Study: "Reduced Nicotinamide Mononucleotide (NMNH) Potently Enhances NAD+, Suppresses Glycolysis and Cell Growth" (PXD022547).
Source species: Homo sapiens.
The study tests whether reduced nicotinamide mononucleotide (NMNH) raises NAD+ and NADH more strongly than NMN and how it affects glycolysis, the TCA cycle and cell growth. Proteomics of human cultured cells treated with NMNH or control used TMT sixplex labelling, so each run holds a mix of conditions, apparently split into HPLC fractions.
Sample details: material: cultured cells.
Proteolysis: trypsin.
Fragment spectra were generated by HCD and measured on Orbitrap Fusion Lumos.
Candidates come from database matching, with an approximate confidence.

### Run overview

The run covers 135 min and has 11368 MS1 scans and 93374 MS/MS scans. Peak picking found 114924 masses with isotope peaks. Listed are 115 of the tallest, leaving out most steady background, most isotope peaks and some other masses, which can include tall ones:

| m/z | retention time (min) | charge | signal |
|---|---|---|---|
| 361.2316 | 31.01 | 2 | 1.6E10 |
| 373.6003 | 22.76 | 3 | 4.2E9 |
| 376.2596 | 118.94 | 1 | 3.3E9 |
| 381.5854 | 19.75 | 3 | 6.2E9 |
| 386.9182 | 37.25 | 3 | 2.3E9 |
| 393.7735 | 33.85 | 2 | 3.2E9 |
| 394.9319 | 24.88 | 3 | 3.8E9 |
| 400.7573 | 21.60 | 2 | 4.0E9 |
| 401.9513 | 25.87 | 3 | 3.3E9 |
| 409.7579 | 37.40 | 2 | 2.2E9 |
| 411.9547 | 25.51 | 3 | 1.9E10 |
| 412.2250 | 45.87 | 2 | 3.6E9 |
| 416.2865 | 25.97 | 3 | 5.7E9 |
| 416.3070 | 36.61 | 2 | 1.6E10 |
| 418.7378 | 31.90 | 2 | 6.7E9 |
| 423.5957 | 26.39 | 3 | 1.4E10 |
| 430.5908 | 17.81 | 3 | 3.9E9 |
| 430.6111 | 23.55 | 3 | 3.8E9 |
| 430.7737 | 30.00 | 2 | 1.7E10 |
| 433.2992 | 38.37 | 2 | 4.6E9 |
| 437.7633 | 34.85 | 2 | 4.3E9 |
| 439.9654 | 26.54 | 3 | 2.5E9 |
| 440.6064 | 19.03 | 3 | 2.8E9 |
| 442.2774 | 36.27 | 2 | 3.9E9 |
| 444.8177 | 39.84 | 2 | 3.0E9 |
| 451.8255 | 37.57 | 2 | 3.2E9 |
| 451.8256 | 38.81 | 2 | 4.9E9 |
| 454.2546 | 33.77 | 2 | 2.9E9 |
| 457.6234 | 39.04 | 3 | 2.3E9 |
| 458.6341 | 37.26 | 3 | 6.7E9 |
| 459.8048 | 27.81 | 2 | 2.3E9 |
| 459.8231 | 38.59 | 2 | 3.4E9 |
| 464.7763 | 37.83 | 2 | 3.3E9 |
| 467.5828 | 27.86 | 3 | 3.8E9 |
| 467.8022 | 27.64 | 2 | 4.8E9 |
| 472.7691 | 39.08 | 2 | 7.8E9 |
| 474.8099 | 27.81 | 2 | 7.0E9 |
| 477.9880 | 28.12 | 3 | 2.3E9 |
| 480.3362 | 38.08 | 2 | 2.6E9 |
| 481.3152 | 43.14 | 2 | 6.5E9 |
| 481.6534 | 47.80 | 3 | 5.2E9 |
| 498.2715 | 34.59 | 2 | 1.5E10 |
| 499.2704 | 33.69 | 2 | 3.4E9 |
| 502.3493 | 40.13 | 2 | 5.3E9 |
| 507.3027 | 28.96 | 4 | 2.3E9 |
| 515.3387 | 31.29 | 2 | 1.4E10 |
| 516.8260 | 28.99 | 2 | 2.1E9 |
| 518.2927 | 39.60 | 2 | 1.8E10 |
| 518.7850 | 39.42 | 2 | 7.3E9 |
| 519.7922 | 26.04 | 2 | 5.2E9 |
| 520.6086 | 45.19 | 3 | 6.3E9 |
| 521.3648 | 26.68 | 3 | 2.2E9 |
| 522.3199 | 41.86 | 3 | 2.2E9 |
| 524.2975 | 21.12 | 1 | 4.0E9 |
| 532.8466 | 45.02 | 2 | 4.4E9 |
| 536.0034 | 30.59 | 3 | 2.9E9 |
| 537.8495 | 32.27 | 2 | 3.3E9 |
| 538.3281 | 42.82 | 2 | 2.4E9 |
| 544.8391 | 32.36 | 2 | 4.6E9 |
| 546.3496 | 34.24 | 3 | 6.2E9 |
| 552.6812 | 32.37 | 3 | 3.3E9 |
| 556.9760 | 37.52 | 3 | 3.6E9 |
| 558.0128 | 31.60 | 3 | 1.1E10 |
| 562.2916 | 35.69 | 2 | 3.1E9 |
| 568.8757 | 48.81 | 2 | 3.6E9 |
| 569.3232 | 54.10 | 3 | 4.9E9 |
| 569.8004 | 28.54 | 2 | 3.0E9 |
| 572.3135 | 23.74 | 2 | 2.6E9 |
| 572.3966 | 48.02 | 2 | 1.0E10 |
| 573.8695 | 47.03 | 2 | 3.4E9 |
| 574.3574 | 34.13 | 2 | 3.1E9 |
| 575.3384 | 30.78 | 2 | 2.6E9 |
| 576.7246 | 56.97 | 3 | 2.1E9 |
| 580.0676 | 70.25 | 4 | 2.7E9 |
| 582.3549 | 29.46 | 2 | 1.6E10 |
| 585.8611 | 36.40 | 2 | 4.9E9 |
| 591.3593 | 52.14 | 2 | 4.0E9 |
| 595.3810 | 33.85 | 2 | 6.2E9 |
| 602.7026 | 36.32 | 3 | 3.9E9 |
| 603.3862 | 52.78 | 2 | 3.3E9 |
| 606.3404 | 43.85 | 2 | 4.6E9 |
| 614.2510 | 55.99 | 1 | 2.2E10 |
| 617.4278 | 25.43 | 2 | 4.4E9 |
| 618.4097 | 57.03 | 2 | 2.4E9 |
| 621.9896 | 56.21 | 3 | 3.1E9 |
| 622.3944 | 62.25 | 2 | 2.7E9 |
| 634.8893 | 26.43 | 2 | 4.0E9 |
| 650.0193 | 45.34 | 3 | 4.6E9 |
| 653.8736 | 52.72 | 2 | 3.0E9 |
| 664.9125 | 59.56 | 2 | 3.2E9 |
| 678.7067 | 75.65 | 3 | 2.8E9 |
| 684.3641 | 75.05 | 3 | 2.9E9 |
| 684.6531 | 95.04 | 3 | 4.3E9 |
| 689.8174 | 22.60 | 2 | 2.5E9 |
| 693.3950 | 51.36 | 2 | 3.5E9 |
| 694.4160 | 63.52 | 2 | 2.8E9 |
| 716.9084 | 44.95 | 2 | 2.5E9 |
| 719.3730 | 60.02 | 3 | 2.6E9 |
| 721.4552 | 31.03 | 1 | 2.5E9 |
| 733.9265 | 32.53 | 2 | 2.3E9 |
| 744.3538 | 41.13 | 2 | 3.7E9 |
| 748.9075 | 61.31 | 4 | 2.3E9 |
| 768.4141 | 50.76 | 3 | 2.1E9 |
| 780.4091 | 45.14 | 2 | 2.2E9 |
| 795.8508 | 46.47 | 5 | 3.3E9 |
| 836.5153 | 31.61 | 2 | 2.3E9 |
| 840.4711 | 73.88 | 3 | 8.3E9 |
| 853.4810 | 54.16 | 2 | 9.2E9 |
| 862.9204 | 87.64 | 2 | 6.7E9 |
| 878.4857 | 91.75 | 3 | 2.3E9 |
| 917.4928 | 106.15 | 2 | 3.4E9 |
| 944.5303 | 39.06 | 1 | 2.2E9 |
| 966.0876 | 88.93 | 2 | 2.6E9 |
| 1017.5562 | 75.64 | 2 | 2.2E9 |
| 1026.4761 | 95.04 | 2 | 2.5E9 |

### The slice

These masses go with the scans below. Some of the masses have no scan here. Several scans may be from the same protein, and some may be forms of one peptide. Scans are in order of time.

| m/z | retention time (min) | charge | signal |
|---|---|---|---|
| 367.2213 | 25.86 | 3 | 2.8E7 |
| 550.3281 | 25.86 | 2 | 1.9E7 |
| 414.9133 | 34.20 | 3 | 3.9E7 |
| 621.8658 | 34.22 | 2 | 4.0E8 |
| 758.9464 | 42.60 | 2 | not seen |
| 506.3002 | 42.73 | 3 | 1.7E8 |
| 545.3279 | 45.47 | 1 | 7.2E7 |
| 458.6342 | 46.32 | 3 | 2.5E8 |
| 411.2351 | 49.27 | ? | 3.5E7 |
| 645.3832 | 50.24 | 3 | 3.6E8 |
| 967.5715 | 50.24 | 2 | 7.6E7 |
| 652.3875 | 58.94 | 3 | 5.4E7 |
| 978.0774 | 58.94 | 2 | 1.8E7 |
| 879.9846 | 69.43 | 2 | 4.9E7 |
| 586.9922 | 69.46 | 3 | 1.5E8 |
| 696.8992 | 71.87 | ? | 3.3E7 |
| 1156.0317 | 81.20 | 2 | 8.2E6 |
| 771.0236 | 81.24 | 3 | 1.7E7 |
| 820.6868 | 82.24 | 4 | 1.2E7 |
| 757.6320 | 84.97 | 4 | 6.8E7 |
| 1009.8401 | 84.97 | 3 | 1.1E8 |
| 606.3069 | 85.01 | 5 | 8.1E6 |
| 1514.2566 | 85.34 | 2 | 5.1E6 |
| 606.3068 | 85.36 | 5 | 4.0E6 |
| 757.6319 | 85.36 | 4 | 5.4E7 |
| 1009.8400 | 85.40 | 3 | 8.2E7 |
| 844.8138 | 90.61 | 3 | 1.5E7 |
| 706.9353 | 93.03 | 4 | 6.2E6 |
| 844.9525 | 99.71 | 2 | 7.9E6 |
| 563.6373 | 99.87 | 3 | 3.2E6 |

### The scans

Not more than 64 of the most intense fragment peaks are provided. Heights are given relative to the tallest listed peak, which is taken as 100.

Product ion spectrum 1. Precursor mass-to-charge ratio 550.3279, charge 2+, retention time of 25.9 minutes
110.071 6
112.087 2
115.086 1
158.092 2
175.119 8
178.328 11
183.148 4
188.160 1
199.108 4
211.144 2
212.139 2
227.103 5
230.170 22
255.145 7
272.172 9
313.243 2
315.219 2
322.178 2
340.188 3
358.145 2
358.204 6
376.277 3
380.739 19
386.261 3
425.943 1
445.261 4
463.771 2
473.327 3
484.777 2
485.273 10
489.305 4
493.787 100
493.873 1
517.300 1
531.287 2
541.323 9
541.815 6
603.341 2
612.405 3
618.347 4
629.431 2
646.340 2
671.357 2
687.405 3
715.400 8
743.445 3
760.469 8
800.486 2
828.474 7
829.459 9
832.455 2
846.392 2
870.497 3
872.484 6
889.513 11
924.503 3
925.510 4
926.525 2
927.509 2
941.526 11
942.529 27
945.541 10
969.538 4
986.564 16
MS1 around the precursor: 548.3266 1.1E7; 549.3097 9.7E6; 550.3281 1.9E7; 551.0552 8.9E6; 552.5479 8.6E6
Call: LPEMK(+229.16)PR
Confidence: 99%
From: Protein AAR2 homolog (AAR2, Q9Y312)
Annotation: y1 = 175.119, y2 = 272.172, y3 = 629.431, y4 = 760.469, y4++ = 380.739, y5 = 889.513, y5++ = 445.261, y6 = 986.564, y6++ = 493.787, b2 = 211.144, b3 = 340.188, y1-NH3 = 158.092, y2-NH3 = 255.145, y3-NH3 = 612.405, y4-NH3 = 743.445, y5-NH3 = 872.484, y6-NH3 = 969.538, y6-H2O++ = 484.777, y6-NH3++ = 485.273, b3-H2O = 322.178, a2 = 183.148, p-H2O++ = 541.323, p-NH3++ = 541.815, PE-CO internal = 199.108, PE internal = 227.103, PEM internal = 358.145, MK(+229.16) internal = 489.305, EMK(+229.16) internal = 618.347, PEMK(+229.16) internal = 715.400, imm. R-NH3 = 112.087, cleaved tag = 230.170

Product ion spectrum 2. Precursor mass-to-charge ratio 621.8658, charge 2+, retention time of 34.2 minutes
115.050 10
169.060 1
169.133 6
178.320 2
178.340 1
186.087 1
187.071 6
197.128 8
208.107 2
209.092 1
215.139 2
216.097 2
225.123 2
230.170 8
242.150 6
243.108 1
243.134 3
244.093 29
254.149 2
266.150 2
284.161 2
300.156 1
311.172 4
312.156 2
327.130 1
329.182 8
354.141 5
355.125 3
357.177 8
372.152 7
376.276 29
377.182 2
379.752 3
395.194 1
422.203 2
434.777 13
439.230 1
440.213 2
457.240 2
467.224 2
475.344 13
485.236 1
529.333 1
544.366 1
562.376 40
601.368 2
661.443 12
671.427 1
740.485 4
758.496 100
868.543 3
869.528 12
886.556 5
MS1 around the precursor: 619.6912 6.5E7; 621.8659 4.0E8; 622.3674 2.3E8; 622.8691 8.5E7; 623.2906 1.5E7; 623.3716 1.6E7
Call: GGEIQPVSVK(+229.16)
Confidence: 99%
From: 10 kDa heat shock protein, mitochondrial (HSPE1, P61604)
Annotation: y1 = 376.276, y2 = 475.344, y3 = 562.376, y4 = 661.443, y5 = 758.496, y5++ = 379.752, y6 = 886.556, b2 = 115.050, b3 = 244.093, b4 = 357.177, b5 = 485.236, y3-H2O = 544.366, y5-H2O = 740.485, y6-H2O = 868.543, y6-NH3 = 869.528, y6-H2O++ = 434.777, b5-H2O = 467.224, a3 = 216.097, a4 = 329.182, a5 = 457.240, GE-H2O internal = 169.060, PV-CO internal = 169.133, GE internal = 187.071, PV internal = 197.128, EI-CO internal = 215.139, EI-H2O internal = 225.123, IQ internal = 242.150, EI internal = 243.134, PVS-H2O internal = 266.150, PVS internal = 284.161, GEI internal = 300.156, cleaved tag = 230.170

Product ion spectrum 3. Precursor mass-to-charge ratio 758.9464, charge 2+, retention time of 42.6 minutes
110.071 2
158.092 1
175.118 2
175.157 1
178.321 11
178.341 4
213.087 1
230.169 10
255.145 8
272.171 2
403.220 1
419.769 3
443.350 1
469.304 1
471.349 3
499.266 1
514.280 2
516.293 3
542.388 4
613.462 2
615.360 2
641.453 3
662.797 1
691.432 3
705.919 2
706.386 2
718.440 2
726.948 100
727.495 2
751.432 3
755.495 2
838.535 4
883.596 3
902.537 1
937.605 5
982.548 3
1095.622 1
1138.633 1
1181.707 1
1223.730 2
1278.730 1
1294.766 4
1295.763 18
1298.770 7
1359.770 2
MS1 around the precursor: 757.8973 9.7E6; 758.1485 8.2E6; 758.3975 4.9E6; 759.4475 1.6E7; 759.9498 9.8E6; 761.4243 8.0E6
Call: K(+229.16)LAVNM(+15.99)VPFPR
Confidence: 45%
Alternative assignments: (+229.16)-KLAVNM(+15.99)VPFPR 40%
The site of the modification is ambiguous.
From: Tubulin beta chain (TUBB, P07437) (or a close relative)
Annotation (top candidate): y1 = 175.118, y2 = 272.171, y4 = 516.293, y5 = 615.360, b2 = 471.349, b3 = 542.388, b4 = 641.453, b5 = 755.495, b6 = 902.537, y1-NH3 = 158.092, y2-NH3 = 255.145, y4-NH3 = 499.266, y9-CH4SO = 982.548, y10-CH4SO = 1095.622, b6-CH4SO = 838.535, b7-CH4SO = 937.605, a2 = 443.350, a4 = 613.462, p-CH4SO++ = 726.948, cleaved tag = 230.169

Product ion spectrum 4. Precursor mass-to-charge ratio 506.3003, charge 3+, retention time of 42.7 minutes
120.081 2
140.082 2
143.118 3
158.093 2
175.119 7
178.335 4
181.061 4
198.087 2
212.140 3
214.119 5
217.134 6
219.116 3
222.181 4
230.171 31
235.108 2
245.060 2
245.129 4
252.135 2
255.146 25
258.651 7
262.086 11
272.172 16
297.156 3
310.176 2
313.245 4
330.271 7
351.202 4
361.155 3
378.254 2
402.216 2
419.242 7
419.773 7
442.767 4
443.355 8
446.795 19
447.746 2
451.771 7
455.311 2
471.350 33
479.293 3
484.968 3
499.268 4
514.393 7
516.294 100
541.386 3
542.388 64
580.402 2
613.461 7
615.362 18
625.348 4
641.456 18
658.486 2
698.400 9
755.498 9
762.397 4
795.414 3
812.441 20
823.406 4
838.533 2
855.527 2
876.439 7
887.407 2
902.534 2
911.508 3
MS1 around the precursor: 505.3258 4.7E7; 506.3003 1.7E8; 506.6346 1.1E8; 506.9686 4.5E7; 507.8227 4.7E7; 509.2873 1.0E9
Call: K(+229.16)LAVNM(+15.99)VPFPR
Confidence: 95%
From: Tubulin beta chain (TUBB, P07437) (or a close relative)
Annotation: y1 = 175.119, y2 = 272.172, y3 = 419.242, y4 = 516.294, y4++ = 258.651, y5 = 615.362, y6 = 762.397, y7 = 876.439, b2 = 471.350, b3 = 542.388, b4 = 641.456, b5 = 755.498, b5++ = 378.254, b6 = 902.534, b6++ = 451.771, y1-NH3 = 158.093, y2-NH3 = 255.146, y3-NH3 = 402.216, y4-NH3 = 499.268, y6-CH4SO = 698.400, y7-CH4SO = 812.441, y8-CH4SO = 911.508, b6-CH4SO = 838.533, b6-H2O++ = 442.767, a1 = 330.271, a2 = 443.355, a3 = 514.393, a4 = 613.461, p-CH4SO+++ = 484.968, VN internal = 214.119, PF-CO internal = 217.134, PF internal = 245.129, NM(+15.99) internal = 262.086, VNM(+15.99) internal = 361.155, imm. F = 120.081, cleaved tag = 230.171

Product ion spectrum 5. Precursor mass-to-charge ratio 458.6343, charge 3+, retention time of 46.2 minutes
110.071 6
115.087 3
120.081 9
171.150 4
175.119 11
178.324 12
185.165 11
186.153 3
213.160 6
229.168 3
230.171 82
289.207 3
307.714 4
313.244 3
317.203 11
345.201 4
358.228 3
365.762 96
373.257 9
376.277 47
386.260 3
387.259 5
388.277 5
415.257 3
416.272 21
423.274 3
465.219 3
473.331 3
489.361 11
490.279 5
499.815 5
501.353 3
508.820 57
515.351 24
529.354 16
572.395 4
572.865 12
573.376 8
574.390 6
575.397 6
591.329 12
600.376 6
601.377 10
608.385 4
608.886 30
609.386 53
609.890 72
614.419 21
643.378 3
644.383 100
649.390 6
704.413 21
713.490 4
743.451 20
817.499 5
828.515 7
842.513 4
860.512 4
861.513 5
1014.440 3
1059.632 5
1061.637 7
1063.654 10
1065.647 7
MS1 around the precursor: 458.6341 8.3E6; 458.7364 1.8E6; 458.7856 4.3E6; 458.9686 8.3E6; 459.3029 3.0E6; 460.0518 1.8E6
Call: (+229.16)-SVLDVVRK(+229.16)
Confidence: 99%
From: Tubulin beta chain (TUBB, P07437) (or a close relative)
Annotation: y1 = 376.277, y4++ = 365.762, y5++ = 423.274, b1 = 317.203, b2 = 416.272, b3 = 529.354, b4 = 644.383, b5 = 743.451, b6 = 842.513, b7++ = 499.815, y2-NH3 = 515.351, y3-NH3 = 614.419, y3-NH3++ = 307.714, y4-NH3 = 713.490, y5-NH3 = 828.515, a1 = 289.207, a2 = 388.277, VL-CO internal = 185.165, VL internal = 213.160, cleaved tag = 230.171

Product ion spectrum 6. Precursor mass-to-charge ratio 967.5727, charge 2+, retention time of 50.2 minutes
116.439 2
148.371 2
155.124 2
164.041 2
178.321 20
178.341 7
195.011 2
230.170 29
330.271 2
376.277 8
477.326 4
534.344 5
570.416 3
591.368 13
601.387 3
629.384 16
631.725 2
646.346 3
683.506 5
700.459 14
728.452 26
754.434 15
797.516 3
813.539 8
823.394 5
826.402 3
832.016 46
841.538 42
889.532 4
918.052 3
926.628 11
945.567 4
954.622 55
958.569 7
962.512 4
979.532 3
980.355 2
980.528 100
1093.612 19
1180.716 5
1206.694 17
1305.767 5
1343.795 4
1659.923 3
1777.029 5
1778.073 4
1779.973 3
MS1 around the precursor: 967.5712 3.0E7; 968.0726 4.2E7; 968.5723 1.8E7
Call: VGDK(+229.16)VLLPEYGGTK(+229.16)
Confidence: 99%
From: 10 kDa heat shock protein, mitochondrial (HSPE1, P61604)
Annotation: y1 = 376.277, y2 = 477.326, y3 = 534.344, y4 = 591.368, y5 = 754.434, y7 = 980.528, y8 = 1093.612, y9 = 1206.694, y10 = 1305.767, y11++ = 832.016, y12++ = 889.532, b4 = 629.384, b5 = 728.452, b6 = 841.538, b7 = 954.622, b9 = 1180.716, y7-H2O = 962.512, a4 = 601.387, a5 = 700.459, a6 = 813.539, a7 = 926.628, p-H2O++ = 958.569, K(+229.16)VL internal = 570.416, K(+229.16)VLL internal = 683.506, cleaved tag = 230.170

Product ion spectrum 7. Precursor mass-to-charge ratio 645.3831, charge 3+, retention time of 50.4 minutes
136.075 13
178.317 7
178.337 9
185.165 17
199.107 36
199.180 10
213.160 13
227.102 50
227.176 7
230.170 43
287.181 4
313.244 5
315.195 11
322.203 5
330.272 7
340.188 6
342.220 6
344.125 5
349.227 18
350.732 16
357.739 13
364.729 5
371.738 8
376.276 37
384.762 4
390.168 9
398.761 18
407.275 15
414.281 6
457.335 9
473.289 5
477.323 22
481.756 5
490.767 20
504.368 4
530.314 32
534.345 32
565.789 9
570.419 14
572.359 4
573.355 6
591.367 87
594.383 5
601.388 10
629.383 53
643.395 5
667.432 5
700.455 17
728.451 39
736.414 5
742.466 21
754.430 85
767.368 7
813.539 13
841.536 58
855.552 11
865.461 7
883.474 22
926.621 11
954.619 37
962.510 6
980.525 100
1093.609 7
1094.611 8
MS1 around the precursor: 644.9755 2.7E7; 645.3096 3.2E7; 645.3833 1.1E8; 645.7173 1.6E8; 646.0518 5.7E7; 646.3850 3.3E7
The same neutral mass as scan 6, at another charge and at about the same time. The peaks in common include that scan's b7, y1, y2, y3, y4, y5, y7 and y8.
Call: VGDK(+229.16)VLLPEYGGTK(+229.16)
Confidence: 99%
From: 10 kDa heat shock protein, mitochondrial (HSPE1, P61604)
Annotation: y1 = 376.276, y2 = 477.323, y3 = 534.345, y4 = 591.367, y5 = 754.430, y6 = 883.474, y7 = 980.525, y7++ = 490.767, y8 = 1093.609, b4 = 629.383, b4++ = 315.195, b5 = 728.451, b5++ = 364.729, b6 = 841.536, b7 = 954.619, y4-H2O = 573.355, y4-H2O++ = 287.181, y5-H2O = 736.414, y6-H2O = 865.461, y7-H2O = 962.510, y7-H2O++ = 481.756, a4 = 601.388, a5 = 700.455, a6 = 813.539, a7 = 926.621, VL-CO internal = 185.165, PE-CO internal = 199.107, LL-CO internal = 199.180, VL internal = 213.160, PE internal = 227.102, LL internal = 227.176, LPE internal = 340.188, PEY internal = 390.168, K(+229.16)V internal = 457.335, GDK(+229.16) internal = 530.314, K(+229.16)VL internal = 570.419, DK(+229.16)V internal = 572.359, imm. Y = 136.075, cleaved tag = 230.170, y8 isotope = 1094.611

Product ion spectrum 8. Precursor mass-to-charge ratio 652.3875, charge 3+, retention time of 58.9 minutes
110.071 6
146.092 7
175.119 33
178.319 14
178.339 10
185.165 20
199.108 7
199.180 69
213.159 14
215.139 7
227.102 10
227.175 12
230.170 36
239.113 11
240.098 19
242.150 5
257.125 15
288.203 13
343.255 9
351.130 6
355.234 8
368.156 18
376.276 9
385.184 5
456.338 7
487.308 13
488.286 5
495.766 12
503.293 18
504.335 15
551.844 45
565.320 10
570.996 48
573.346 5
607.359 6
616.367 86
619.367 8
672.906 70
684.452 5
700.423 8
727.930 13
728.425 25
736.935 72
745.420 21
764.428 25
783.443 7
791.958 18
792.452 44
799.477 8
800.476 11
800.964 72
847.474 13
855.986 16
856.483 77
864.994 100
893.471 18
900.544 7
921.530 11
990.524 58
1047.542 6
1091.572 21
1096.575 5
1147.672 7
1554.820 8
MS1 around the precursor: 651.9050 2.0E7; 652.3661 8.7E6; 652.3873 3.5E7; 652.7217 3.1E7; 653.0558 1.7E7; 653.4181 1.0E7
Call: LIQQQLEK(+229.16)ELNTLR
Confidence: 99%
From: Signal recognition particle receptor subunit beta (SRPRB, Q9Y5M8)
Annotation: y1 = 175.119, y2 = 288.203, y4 = 503.293, y6 = 745.420, y7++ = 551.844, y9++ = 672.906, y10++ = 736.935, y11++ = 800.964, y12++ = 864.994, y13++ = 921.530, b2 = 227.175, b3 = 355.234, y8-H2O++ = 607.359, y10-H2O++ = 727.930, y10-NH3++ = 728.425, y11-H2O++ = 791.958, y11-NH3++ = 792.452, y12-H2O++ = 855.986, y12-NH3++ = 856.483, a2 = 199.180, TL internal = 215.139, IQ internal = 242.150, QQ internal = 257.125, QQQ internal = 385.184, EK(+229.16) internal = 487.308, cleaved tag = 230.170

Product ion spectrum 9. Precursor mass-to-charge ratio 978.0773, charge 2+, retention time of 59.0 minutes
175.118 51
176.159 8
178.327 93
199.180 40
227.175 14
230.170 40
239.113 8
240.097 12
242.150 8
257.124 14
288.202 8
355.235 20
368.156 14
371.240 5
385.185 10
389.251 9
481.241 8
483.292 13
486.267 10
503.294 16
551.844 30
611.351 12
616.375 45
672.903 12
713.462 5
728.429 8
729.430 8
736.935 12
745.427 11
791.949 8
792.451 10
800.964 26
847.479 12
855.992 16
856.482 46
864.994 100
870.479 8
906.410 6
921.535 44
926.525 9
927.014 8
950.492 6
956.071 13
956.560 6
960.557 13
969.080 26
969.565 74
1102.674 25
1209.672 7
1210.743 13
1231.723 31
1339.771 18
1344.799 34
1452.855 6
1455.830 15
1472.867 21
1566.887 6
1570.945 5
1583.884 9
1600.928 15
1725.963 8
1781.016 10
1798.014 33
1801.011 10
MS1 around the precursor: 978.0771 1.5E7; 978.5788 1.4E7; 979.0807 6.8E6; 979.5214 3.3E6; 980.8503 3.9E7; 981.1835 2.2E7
The same neutral mass as scan 8, in a different charge state and at about the same time. Shared peaks include that scan's y4, y6, y7++, y9++, y10++, y11++, y12++ and y13++.
Call: LIQQQLEK(+229.16)ELNTLR
Confidence: 99%
From: Signal recognition particle receptor subunit beta (SRPRB, Q9Y5M8)
Annotation: y1 = 175.118, y2 = 288.202, y3 = 389.251, y4 = 503.294, y5 = 616.375, y6 = 745.427, y7 = 1102.674, y7++ = 551.844, y8 = 1231.723, y9 = 1344.799, y9++ = 672.903, y10 = 1472.867, y10++ = 736.935, y11 = 1600.928, y11++ = 800.964, y12++ = 864.994, y13++ = 921.535, b2 = 227.175, b3 = 355.235, b4 = 483.292, b5 = 611.351, b8 = 1210.743, b9 = 1339.771, b10 = 1452.855, b11 = 1566.887, b13 = 1781.016, y3-H2O = 371.240, y4-NH3 = 486.267, y10-NH3 = 1455.830, y10-NH3++ = 728.429, y11-NH3 = 1583.884, y11-H2O++ = 791.949, y11-NH3++ = 792.451, y12-H2O++ = 855.992, y12-NH3++ = 856.482, a2 = 199.180, p-H2O++ = 969.080, p-NH3++ = 969.565, IQ internal = 242.150, QQ internal = 257.124, QQQ internal = 385.185, LEK(+229.16)E internal = 729.430, cleaved tag = 230.170

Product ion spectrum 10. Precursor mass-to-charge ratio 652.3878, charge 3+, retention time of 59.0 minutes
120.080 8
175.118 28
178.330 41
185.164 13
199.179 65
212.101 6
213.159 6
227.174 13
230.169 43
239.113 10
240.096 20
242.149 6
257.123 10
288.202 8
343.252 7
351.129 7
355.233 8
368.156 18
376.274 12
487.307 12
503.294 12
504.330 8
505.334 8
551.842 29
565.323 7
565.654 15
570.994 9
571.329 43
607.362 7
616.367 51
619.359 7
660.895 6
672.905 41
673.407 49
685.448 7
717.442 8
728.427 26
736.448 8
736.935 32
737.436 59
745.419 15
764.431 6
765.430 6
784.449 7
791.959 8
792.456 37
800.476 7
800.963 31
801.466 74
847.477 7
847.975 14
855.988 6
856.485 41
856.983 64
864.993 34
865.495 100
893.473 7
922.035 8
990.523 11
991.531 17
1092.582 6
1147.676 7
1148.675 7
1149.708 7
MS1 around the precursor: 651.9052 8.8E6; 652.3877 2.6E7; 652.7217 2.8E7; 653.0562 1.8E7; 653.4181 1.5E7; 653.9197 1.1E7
The same precursor as scan 8 and at about the same time. Recurring here: that scan's y2, y4, y6, y7++, y9++, y10++, y11++ and y12++.
Call: LIQQQLEK(+229.16)ELNTLR
Confidence: 99%
From: Signal recognition particle receptor subunit beta (SRPRB, Q9Y5M8)
Annotation: y1 = 175.118, y2 = 288.202, y4 = 503.294, y6 = 745.419, y7++ = 551.842, y9++ = 672.905, y10++ = 736.935, y11++ = 800.963, y12++ = 864.993, b2 = 227.174, b3 = 355.233, y8-H2O++ = 607.362, y10-NH3++ = 728.427, y11-H2O++ = 791.959, y11-NH3++ = 792.456, y12-H2O++ = 855.988, y12-NH3++ = 856.485, a2 = 199.179, cleaved tag = 230.169, y9++ isotope = 673.407, y12-NH3++ isotope = 856.983

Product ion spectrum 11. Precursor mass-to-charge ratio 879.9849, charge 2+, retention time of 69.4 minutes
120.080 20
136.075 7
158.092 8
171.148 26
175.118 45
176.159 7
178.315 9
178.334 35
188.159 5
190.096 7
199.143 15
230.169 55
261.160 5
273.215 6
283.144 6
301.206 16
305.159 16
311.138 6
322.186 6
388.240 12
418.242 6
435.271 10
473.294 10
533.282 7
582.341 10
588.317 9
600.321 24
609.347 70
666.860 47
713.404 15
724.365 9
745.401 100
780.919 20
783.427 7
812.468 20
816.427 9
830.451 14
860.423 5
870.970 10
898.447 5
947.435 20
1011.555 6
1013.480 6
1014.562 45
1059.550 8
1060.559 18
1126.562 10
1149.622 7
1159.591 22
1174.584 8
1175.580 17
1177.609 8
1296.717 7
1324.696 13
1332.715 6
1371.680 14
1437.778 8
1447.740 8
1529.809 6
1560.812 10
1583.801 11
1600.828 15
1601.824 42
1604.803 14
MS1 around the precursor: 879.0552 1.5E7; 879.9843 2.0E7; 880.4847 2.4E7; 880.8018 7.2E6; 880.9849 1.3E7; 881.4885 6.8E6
Call: VVLDDK(+229.16)DYFLFR
Confidence: 99%
From: 10 kDa heat shock protein, mitochondrial (HSPE1, P61604)
Annotation: y1 = 175.118, y2 = 322.186, y3 = 435.271, y4 = 582.341, y5 = 745.401, y6 = 860.423, y7++ = 609.347, y8 = 1332.715, y8++ = 666.860, y9 = 1447.740, y9++ = 724.365, y10 = 1560.812, y10++ = 780.919, y11++ = 830.451, b2 = 199.143, b7 = 1014.562, b9 = 1324.696, b10 = 1437.778, y1-NH3 = 158.092, y2-NH3 = 305.159, y3-NH3 = 418.242, a2 = 171.148, p-H2O++ = 870.970, FL internal = 261.160, YF-CO internal = 283.144, YF internal = 311.138, DK(+229.16) internal = 473.294, DDK(+229.16) internal = 588.317, K(+229.16)DYF internal = 783.427, imm. F = 120.080, imm. Y = 136.075, cleaved tag = 230.169

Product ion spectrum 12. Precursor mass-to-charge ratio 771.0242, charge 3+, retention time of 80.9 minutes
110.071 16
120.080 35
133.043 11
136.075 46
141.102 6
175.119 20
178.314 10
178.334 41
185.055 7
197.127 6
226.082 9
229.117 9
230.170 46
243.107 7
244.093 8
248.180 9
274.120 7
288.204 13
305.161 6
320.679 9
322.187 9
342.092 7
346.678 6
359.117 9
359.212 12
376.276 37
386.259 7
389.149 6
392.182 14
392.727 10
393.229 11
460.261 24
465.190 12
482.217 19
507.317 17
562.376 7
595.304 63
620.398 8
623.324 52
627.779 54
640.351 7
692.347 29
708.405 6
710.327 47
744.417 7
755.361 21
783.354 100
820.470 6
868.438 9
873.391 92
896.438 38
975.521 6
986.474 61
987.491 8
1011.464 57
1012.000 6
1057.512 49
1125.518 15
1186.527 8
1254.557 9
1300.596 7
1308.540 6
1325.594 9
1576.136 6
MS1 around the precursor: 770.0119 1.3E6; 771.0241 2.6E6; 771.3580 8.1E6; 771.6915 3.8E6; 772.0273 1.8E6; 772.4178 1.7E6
Call: (+229.16)-ETYC(+57.02)IDNEALYDIC(+57.02)FR
Confidence: 99%
From: Tubulin beta chain (TUBB, P07437) (or a close relative)
Annotation: y1 = 175.119, y2 = 322.187, y3 = 482.217, y4 = 595.304, y5 = 710.327, y6 = 873.391, y7 = 986.474, y8 = 1057.512, y10 = 1300.596, b1 = 359.212, b2 = 460.261, b3 = 623.324, b4 = 783.354, b5 = 896.438, b6 = 1011.464, b8 = 1254.557, b9 = 1325.594, y2-NH3 = 305.161, y3-NH3 = 465.190, a4 = 755.361, a5 = 868.438, NE-H2O internal = 226.082, ID internal = 229.117, NE internal = 244.093, C(+57.02)I internal = 274.120, DNE internal = 359.117, C(+57.02)ID internal = 389.149, LYD internal = 392.182, imm. F = 120.080, imm. C(cam) = 133.043, imm. Y = 136.075, cleaved tag = 230.170

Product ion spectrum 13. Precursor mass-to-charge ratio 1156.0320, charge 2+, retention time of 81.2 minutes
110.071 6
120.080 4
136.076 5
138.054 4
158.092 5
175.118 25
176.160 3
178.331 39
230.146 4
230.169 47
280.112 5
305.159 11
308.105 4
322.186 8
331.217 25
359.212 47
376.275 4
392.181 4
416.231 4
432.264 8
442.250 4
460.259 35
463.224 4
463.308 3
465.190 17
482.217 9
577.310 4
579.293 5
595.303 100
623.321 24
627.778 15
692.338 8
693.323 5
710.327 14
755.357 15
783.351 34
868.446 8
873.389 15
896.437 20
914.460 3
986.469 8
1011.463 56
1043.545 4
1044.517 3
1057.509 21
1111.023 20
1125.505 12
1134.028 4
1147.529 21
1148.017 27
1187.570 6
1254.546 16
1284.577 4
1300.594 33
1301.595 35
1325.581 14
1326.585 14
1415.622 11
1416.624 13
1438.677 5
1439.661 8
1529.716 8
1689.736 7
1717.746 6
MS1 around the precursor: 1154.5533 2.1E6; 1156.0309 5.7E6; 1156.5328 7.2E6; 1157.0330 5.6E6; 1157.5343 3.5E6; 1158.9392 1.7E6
Same neutral mass as scan 12, at another charge and at about the same time. Recurring here: scan 12's y2, y3, y4, y5, y6, y7, y8 and y10.
Call: (+229.16)-ETYC(+57.02)IDNEALYDIC(+57.02)FR
Confidence: 99%
From: Tubulin beta chain (TUBB, P07437) (or a close relative)
Annotation: y1 = 175.118, y2 = 322.186, y3 = 482.217, y4 = 595.303, y5 = 710.327, y6 = 873.389, y7 = 986.469, y8 = 1057.509, y10 = 1300.594, y11 = 1415.622, b1 = 359.212, b2 = 460.259, b3 = 623.321, b4 = 783.351, b5 = 896.437, b6 = 1011.463, b7 = 1125.505, b8 = 1254.546, b9 = 1325.581, b10 = 1438.677, y1-NH3 = 158.092, y2-NH3 = 305.159, y3-NH3 = 465.190, b2-H2O = 442.250, a1 = 331.217, a2 = 432.264, a4 = 755.357, a5 = 868.446, C(+57.02)F-CO internal = 280.112, C(+57.02)F internal = 308.105, LYD internal = 392.181, imm. F = 120.080, imm. Y = 136.076, cleaved tag = 230.169, y10 isotope = 1301.595, b9 isotope = 1326.585, y11 isotope = 1416.624

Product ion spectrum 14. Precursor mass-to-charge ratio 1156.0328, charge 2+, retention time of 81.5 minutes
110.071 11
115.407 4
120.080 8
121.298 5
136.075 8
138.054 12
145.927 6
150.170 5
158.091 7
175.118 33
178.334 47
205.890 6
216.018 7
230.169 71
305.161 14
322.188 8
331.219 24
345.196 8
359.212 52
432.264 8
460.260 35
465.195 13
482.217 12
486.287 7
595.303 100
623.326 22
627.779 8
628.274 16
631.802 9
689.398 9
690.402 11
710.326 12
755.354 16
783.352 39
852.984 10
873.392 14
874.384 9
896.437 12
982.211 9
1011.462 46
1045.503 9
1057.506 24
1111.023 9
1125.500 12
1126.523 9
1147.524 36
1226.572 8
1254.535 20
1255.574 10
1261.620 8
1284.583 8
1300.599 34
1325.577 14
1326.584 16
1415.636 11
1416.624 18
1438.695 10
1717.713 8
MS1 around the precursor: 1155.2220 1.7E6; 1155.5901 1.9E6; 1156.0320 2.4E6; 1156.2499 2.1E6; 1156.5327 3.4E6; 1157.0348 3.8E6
The same neutral mass as scan 12, in a different charge state. Shared peaks include that scan's y1, y2, y3, y4, y5, y6, y8 and y10.
Call: (+229.16)-ETYC(+57.02)IDNEALYDIC(+57.02)FR
Confidence: 99%
From: Tubulin beta chain (TUBB, P07437) (or a close relative)
Annotation: y1 = 175.118, y2 = 322.188, y3 = 482.217, y4 = 595.303, y5 = 710.326, y6 = 873.392, y8 = 1057.506, y10 = 1300.599, y11 = 1415.636, b1 = 359.212, b2 = 460.260, b3 = 623.326, b4 = 783.352, b5 = 896.437, b6 = 1011.462, b7 = 1125.500, b8 = 1254.535, b9 = 1325.577, y1-NH3 = 158.091, y2-NH3 = 305.161, y3-NH3 = 465.195, a1 = 331.219, a2 = 432.264, a4 = 755.354, p-NH3++ = 1147.524, imm. F = 120.080, imm. Y = 136.075, cleaved tag = 230.169, b9 isotope = 1326.584

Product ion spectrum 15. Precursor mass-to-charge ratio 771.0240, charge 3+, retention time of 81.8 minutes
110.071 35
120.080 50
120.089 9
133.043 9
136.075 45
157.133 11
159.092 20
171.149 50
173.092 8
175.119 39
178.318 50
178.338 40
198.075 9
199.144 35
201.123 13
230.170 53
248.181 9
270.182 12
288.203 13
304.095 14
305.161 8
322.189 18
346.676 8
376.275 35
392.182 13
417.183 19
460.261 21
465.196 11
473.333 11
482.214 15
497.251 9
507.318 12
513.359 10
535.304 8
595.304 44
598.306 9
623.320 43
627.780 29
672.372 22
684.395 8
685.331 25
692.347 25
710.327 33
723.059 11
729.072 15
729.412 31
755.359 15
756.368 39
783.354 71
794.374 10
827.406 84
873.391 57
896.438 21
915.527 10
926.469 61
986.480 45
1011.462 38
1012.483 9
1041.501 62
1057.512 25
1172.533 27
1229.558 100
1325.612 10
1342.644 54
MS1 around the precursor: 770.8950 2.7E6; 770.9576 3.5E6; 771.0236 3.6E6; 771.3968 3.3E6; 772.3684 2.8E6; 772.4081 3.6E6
The same precursor as scan 12. Recurring here: that scan's y1, y2, y3, y4, y5, y6, y7 and y8.
Call: (+229.16)-ETYC(+57.02)IDNEALYDIC(+57.02)FR
Confidence: 99%
From: Tubulin beta chain (TUBB, P07437) (or a close relative)
Annotation: y1 = 175.119, y2 = 322.189, y3 = 482.214, y4 = 595.304, y5 = 710.327, y6 = 873.391, y7 = 986.480, y8 = 1057.512, b2 = 460.261, b3 = 623.320, b4 = 783.354, b5 = 896.438, b6 = 1011.462, y2-NH3 = 305.161, y3-NH3 = 465.196, a4 = 755.359, LYD internal = 392.182, imm. F = 120.080, imm. C(cam) = 133.043, imm. Y = 136.075, cleaved tag = 230.170

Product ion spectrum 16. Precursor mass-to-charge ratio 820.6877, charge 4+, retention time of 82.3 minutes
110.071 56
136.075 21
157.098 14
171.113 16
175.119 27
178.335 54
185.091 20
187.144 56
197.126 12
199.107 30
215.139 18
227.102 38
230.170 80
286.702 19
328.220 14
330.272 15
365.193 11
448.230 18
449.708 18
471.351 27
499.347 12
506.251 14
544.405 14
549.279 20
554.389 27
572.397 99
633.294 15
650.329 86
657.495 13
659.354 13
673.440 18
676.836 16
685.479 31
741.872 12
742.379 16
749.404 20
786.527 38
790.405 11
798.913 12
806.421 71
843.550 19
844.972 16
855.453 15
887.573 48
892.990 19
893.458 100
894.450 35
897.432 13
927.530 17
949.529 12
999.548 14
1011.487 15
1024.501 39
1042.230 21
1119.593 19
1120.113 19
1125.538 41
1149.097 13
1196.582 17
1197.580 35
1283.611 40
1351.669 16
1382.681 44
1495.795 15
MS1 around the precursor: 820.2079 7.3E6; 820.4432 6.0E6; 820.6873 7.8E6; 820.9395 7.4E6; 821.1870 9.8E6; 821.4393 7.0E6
Call: TLK(+229.16)LTTPTYGDLNHLVSATMSGVTTC(+57.02)LR
Confidence: 99%
From: Tubulin beta chain (TUBB, P07437) (or a close relative)
Annotation: y1 = 175.119, y3 = 448.230, y4 = 549.279, y5 = 650.329, y6 = 749.404, y7 = 806.421, y8 = 893.458, y9 = 1024.501, y10 = 1125.538, y11 = 1196.582, y12 = 1283.611, y13 = 1382.681, b2 = 215.139, b3 = 572.397, b3++ = 286.702, b4 = 685.479, b5 = 786.527, b6 = 887.573, b14++ = 892.990, b15++ = 949.529, y5-NH3 = 633.294, b2-H2O = 197.126, b3-H2O = 554.389, b19-NH3++ = 1120.113, a2 = 187.144, a3 = 544.405, GV internal = 157.098, TP-CO internal = 171.113, TP internal = 199.107, LNH internal = 365.193, LK(+229.16) internal = 471.351, K(+229.16)LTT internal = 673.440, imm. H = 110.071, imm. Y = 136.075, cleaved tag = 230.170

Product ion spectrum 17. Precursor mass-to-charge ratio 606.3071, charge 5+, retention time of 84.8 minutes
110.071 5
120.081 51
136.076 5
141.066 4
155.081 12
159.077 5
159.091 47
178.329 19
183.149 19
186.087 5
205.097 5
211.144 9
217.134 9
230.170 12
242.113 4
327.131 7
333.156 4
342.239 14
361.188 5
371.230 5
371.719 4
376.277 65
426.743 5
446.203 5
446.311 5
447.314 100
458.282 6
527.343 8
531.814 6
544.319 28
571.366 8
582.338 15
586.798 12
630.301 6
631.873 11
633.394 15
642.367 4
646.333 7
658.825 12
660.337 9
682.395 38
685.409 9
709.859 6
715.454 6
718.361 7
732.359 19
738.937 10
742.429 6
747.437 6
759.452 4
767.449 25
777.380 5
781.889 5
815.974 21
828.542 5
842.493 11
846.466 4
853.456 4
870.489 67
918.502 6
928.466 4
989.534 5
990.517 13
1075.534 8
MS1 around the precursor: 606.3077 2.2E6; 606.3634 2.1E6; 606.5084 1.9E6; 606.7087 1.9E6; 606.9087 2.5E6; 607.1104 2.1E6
Call: SGPFGQIFRPDNFVFGQSGAGNNWAK(+229.16)
Confidence: 90%
From: Tubulin beta chain (TUBB, P07437) (or a close relative)
Annotation: y1 = 376.277, y2 = 447.314, y3 = 633.394, y4 = 747.437, y6 = 918.502, y7 = 989.534, b3 = 242.113, b5 = 446.203, b9 = 990.517, b12++ = 658.825, b13++ = 732.359, b14++ = 781.889, GP internal = 155.081, GQ internal = 186.087, FG internal = 205.097, PDN internal = 327.131, FGQ internal = 333.156, NFV internal = 361.188, imm. F = 120.081, imm. W = 159.091, cleaved tag = 230.170

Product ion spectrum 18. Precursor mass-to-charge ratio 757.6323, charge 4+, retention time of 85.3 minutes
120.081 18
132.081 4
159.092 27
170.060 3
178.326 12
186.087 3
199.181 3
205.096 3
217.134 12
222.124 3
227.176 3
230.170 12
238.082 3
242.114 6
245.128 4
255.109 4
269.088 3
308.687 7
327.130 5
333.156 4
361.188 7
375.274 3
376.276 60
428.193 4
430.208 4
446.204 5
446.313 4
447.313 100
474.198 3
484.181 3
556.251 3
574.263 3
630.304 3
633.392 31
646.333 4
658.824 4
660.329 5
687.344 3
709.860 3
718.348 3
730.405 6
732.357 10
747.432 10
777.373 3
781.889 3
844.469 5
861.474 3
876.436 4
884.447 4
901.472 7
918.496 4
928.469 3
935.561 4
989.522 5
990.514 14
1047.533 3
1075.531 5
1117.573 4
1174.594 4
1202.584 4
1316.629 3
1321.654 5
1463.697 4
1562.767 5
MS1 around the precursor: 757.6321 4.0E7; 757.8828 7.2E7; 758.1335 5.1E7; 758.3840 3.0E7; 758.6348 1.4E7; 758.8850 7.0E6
The same neutral mass as scan 17, at another charge and at about the same time. Recurring here: that scan's b13++, b14++, y1, y2, y3, y4, y6 and y7.
Call: SGPFGQIFRPDNFVFGQSGAGNNWAK(+229.16)
Confidence: 99%
From: Tubulin beta chain (TUBB, P07437) (or a close relative)
Annotation: y1 = 376.276, y2 = 447.313, y3 = 633.392, y4 = 747.432, y5 = 861.474, y6 = 918.496, y7 = 989.522, b3 = 242.114, b5 = 446.204, b6 = 574.263, b7 = 687.344, b9 = 990.514, b11 = 1202.584, b12 = 1316.629, b12++ = 658.824, b13 = 1463.697, b13++ = 732.357, b14 = 1562.767, b14++ = 781.889, y3-NH3++ = 308.687, y4-NH3 = 730.405, y6-NH3 = 901.472, b5-H2O = 428.193, b6-H2O = 556.251, a11 = 1174.594, GQ internal = 186.087, FG internal = 205.096, PF-CO internal = 217.134, PF internal = 245.128, PDN internal = 327.130, FGQ internal = 333.156, NFV internal = 361.188, PFGQ internal = 430.208, PDNF internal = 474.198, imm. F = 120.081, imm. W = 159.092, cleaved tag = 230.170

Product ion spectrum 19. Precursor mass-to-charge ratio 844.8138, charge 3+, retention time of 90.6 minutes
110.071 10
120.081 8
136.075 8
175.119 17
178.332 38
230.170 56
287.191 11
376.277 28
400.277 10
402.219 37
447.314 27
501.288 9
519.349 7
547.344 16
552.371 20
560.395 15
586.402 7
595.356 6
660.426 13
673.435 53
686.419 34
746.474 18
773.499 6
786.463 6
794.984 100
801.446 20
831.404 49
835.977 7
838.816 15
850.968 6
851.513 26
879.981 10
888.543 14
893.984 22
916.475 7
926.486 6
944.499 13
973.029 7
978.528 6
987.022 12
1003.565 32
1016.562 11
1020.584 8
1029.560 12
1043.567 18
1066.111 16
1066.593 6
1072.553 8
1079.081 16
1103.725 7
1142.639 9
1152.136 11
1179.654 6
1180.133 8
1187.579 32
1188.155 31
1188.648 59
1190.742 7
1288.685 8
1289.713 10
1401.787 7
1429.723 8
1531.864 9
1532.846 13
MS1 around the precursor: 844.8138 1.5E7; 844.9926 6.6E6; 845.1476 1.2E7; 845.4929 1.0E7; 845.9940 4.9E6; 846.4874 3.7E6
Call: (+229.16)-GDVGSADIQDLEK(+229.16)WLAK(+229.16)
Confidence: 99%
From: Signal recognition particle receptor subunit beta (SRPRB, Q9Y5M8)
Annotation: y1 = 376.277, y2 = 447.314, y3 = 560.395, y4 = 746.474, y5 = 1103.725, y5++ = 552.371, y7++ = 673.435, y9++ = 794.984, y10++ = 851.513, y14++ = 1016.562, y15++ = 1066.111, b1 = 287.191, b2 = 402.219, b3 = 501.288, b7 = 831.404, b8 = 944.499, b9 = 1072.553, b10 = 1187.579, b12 = 1429.723, b13++ = 893.984, b14++ = 987.022, b15++ = 1043.567, b16++ = 1079.081, y9-NH3++ = 786.463, b8-H2O = 926.486, b14-NH3++ = 978.528, p-H2O+++ = 838.816, cleaved tag = 230.170

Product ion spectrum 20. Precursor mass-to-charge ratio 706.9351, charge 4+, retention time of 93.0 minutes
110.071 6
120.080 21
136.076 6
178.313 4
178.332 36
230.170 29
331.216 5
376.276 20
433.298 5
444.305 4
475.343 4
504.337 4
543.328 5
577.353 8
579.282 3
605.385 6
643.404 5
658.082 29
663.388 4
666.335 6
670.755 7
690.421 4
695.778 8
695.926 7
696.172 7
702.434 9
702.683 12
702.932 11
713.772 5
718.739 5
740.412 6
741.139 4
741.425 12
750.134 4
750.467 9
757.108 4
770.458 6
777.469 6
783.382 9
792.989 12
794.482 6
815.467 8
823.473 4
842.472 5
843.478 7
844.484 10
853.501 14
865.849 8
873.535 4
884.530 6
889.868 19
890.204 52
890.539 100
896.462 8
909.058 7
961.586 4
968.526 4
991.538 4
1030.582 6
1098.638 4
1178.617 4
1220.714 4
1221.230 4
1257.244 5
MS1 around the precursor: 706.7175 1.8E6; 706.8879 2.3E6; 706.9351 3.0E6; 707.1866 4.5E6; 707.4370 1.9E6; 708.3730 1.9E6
Call: (+229.16)-TLIEELK(+229.16)TLK(+229.16)DLYSNK(+229.16)
Confidence: 99%
From: Cyclic AMP-dependent transcription factor ATF-1 (ATF1, P18846)
Annotation: y1 = 376.276, y3 = 577.353, y4 = 740.412, y5 = 853.501, y6 = 968.526, y7++ = 663.388, y9++ = 770.458, y11+++ = 670.755, y12+++ = 713.772, y14+++ = 794.482, b1 = 331.216, b2 = 444.305, b5 = 815.467, b7++ = 643.404, b9++ = 750.467, b11+++ = 658.082, b12+++ = 695.778, b13+++ = 750.134, p-H2O++++ = 702.434, p-NH3++++ = 702.683, imm. Y = 136.076, cleaved tag = 230.170, p-NH3++++ isotope = 702.932

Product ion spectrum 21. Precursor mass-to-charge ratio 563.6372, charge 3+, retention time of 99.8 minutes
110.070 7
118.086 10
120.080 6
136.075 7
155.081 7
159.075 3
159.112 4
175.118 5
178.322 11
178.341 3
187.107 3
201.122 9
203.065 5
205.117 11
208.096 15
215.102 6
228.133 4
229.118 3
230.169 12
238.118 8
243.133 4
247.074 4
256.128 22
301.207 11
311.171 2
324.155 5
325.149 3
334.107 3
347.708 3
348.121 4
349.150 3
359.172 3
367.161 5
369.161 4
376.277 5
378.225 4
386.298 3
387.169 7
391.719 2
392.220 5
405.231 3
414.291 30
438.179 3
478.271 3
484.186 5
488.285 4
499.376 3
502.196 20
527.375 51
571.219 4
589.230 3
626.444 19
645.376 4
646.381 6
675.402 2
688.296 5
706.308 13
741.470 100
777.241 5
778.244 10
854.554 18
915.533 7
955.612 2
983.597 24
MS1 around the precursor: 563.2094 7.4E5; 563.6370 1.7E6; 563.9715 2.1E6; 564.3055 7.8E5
Call: (+229.16)-AILVDLEPGTMDSV
Confidence: 99%
From: Tubulin beta chain (TUBB, P07437) (or a close relative)
Annotation: y1 = 118.086, y2 = 205.117, y7 = 706.308, b1 = 301.207, b2 = 414.291, b3 = 527.375, b4 = 626.444, b5 = 741.470, b6 = 854.554, b7 = 983.597, y2-H2O = 187.107, y7-H2O = 688.296, a2 = 386.298, a3 = 499.376, PG internal = 155.081, GT internal = 159.075, DL-CO internal = 201.122, DS internal = 203.065, VD internal = 215.102, DL internal = 229.118, PGT-H2O internal = 238.118, LE internal = 243.133, MD internal = 247.074, PGT internal = 256.128, MDS internal = 334.107, TMD internal = 348.121, PGTM internal = 387.169, PGTMD internal = 502.196, PGTMDS internal = 589.230, cleaved tag = 230.169

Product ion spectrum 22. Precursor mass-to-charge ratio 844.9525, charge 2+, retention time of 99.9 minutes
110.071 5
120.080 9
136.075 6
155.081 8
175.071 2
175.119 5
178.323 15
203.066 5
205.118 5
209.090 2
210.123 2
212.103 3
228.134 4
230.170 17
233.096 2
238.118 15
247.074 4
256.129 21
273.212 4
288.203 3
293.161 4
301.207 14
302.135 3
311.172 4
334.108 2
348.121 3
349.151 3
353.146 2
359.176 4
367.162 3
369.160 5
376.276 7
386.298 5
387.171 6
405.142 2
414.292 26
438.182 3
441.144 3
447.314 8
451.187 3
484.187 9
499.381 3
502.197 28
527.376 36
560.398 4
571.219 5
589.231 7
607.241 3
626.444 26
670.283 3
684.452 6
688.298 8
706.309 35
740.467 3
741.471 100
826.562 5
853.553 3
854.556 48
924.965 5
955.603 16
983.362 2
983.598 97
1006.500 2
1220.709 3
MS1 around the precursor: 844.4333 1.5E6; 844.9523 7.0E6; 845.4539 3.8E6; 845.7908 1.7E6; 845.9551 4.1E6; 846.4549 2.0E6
The same neutral mass as scan 21, in a different charge state and at about the same time. Shared peaks include that scan's b2, b3, b4, b5, b6, b7, y2 and y7.
Call: (+229.16)-AILVDLEPGTMDSV
Confidence: 99%
From: Tubulin beta chain (TUBB, P07437) (or a close relative)
Annotation: y2 = 205.118, y4 = 451.187, y7 = 706.309, b1 = 301.207, b2 = 414.292, b3 = 527.376, b4 = 626.444, b5 = 741.471, b6 = 854.556, b7 = 983.598, y3-H2O = 302.135, y7-H2O = 688.298, b10-H2O = 1220.709, a1 = 273.212, a2 = 386.298, a3 = 499.381, a6 = 826.562, a7 = 955.603, PG internal = 155.081, DS-CO internal = 175.071, DS internal = 203.066, TM internal = 233.096, PGT-H2O internal = 238.118, MD internal = 247.074, PGT internal = 256.129, MDS internal = 334.108, TMD internal = 348.121, PGTM internal = 387.171, GTMD internal = 405.142, PGTMD internal = 502.197, PGTMDS internal = 589.231, cleaved tag = 230.170

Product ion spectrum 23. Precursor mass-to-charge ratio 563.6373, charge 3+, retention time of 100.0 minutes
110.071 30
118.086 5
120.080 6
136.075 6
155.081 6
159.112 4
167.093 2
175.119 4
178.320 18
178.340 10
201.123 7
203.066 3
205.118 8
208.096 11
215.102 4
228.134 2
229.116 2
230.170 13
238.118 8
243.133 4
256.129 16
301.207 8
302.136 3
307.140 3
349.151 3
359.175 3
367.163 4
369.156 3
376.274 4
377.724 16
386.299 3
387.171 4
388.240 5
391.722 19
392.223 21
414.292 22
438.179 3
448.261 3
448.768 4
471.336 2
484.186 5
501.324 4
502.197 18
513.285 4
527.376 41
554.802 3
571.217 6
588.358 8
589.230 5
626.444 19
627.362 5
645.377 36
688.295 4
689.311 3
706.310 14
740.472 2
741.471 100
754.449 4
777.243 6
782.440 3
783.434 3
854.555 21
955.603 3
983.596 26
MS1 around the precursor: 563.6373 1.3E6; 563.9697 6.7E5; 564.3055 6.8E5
The same precursor as scan 21 and at about the same time. The peaks in common include that scan's b3, b4, b5, b6, b7, y1, y2 and y7.
Call: (+229.16)-AILVDLEPGTMDSV
Confidence: 99%
From: Tubulin beta chain (TUBB, P07437) (or a close relative)
Annotation: y1 = 118.086, y2 = 205.118, y7 = 706.310, b1 = 301.207, b2 = 414.292, b3 = 527.376, b4 = 626.444, b5 = 741.471, b6 = 854.555, b7 = 983.596, y3-H2O = 302.136, y7-H2O = 688.295, a2 = 386.299, a7 = 955.603, PG internal = 155.081, DL-CO internal = 201.123, DS internal = 203.066, VD internal = 215.102, DL internal = 229.116, PGT-H2O internal = 238.118, LE internal = 243.133, PGT internal = 256.129, PGTM internal = 387.171, PGTMD internal = 502.197, PGTMDS internal = 589.230, cleaved tag = 230.170

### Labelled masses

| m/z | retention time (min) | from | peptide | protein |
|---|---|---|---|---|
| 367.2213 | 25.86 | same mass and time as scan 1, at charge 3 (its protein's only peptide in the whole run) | LPEMK(+229.16)PR | AAR2 (rests on one peptide) |
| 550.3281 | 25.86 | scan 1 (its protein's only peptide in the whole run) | LPEMK(+229.16)PR | AAR2 (rests on one peptide) |
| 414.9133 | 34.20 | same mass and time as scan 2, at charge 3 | GGEIQPVSVK(+229.16) | HSPE1 |
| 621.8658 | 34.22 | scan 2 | GGEIQPVSVK(+229.16) | HSPE1 |
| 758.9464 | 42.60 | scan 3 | K(+229.16)LAVNM(+15.99)VPFPR (site uncertain) | TUBB (or a close relative) |
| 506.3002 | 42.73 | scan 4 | K(+229.16)LAVNM(+15.99)VPFPR | TUBB (or a close relative) |
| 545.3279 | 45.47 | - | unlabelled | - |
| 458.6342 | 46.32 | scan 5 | (+229.16)-SVLDVVRK(+229.16) | TUBB (or a close relative) |
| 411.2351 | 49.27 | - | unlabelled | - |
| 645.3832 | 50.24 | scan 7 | VGDK(+229.16)VLLPEYGGTK(+229.16) | HSPE1 |
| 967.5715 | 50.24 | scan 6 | VGDK(+229.16)VLLPEYGGTK(+229.16) | HSPE1 |
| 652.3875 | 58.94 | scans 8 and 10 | LIQQQLEK(+229.16)ELNTLR | SRPRB |
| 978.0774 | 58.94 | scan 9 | LIQQQLEK(+229.16)ELNTLR | SRPRB |
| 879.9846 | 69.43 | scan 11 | VVLDDK(+229.16)DYFLFR | HSPE1 |
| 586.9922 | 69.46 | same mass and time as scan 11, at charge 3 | VVLDDK(+229.16)DYFLFR | HSPE1 |
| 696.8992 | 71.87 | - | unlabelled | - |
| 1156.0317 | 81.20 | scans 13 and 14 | (+229.16)-ETYC(+57.02)IDNEALYDIC(+57.02)FR | TUBB (or a close relative) |
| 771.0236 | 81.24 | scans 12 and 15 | (+229.16)-ETYC(+57.02)IDNEALYDIC(+57.02)FR | TUBB (or a close relative) |
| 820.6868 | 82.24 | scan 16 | TLK(+229.16)LTTPTYGDLNHLVSATMSGVTTC(+57.02)LR | TUBB (or a close relative) |
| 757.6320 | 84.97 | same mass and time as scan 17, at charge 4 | SGPFGQIFRPDNFVFGQSGAGNNWAK(+229.16) | TUBB (or a close relative) |
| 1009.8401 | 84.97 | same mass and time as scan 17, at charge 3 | SGPFGQIFRPDNFVFGQSGAGNNWAK(+229.16) | TUBB (or a close relative) |
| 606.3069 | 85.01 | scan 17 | SGPFGQIFRPDNFVFGQSGAGNNWAK(+229.16) | TUBB (or a close relative) |
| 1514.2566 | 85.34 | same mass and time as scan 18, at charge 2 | SGPFGQIFRPDNFVFGQSGAGNNWAK(+229.16) | TUBB (or a close relative) |
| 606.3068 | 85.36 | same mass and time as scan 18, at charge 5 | SGPFGQIFRPDNFVFGQSGAGNNWAK(+229.16) | TUBB (or a close relative) |
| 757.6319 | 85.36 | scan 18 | SGPFGQIFRPDNFVFGQSGAGNNWAK(+229.16) | TUBB (or a close relative) |
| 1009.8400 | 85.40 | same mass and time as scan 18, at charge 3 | SGPFGQIFRPDNFVFGQSGAGNNWAK(+229.16) | TUBB (or a close relative) |
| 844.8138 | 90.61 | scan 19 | (+229.16)-GDVGSADIQDLEK(+229.16)WLAK(+229.16) | SRPRB |
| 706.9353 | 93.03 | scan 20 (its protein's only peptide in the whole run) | (+229.16)-TLIEELK(+229.16)TLK(+229.16)DLYSNK(+229.16) | ATF1 (rests on one peptide) |
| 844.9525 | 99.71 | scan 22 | (+229.16)-AILVDLEPGTMDSV | TUBB (or a close relative) |
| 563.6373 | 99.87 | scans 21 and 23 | (+229.16)-AILVDLEPGTMDSV | TUBB (or a close relative) |

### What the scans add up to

- Scans 2, 6, 7 and 11: 3 peptides of 10 kDa heat shock protein, mitochondrial (HSPE1, P61604). These scans cover residues 57-92 of its 102 residues.
- Scans 3, 4, 5, 12, 13, 14, 15, 16, 17, 18, 21, 22 and 23: 6 peptides of Tubulin beta chain (TUBB, P07437). These scans cover residues 63-76, 78-103, 115-122, 198-241 and 252-262 of its 444 residues. Each could also come from a close relative.
- Scans 8, 9, 10 and 19: 2 peptides of Signal recognition particle receptor subunit beta (SRPRB, Q9Y5M8). These scans cover residues 192-205 and 253-269 of its 271 residues.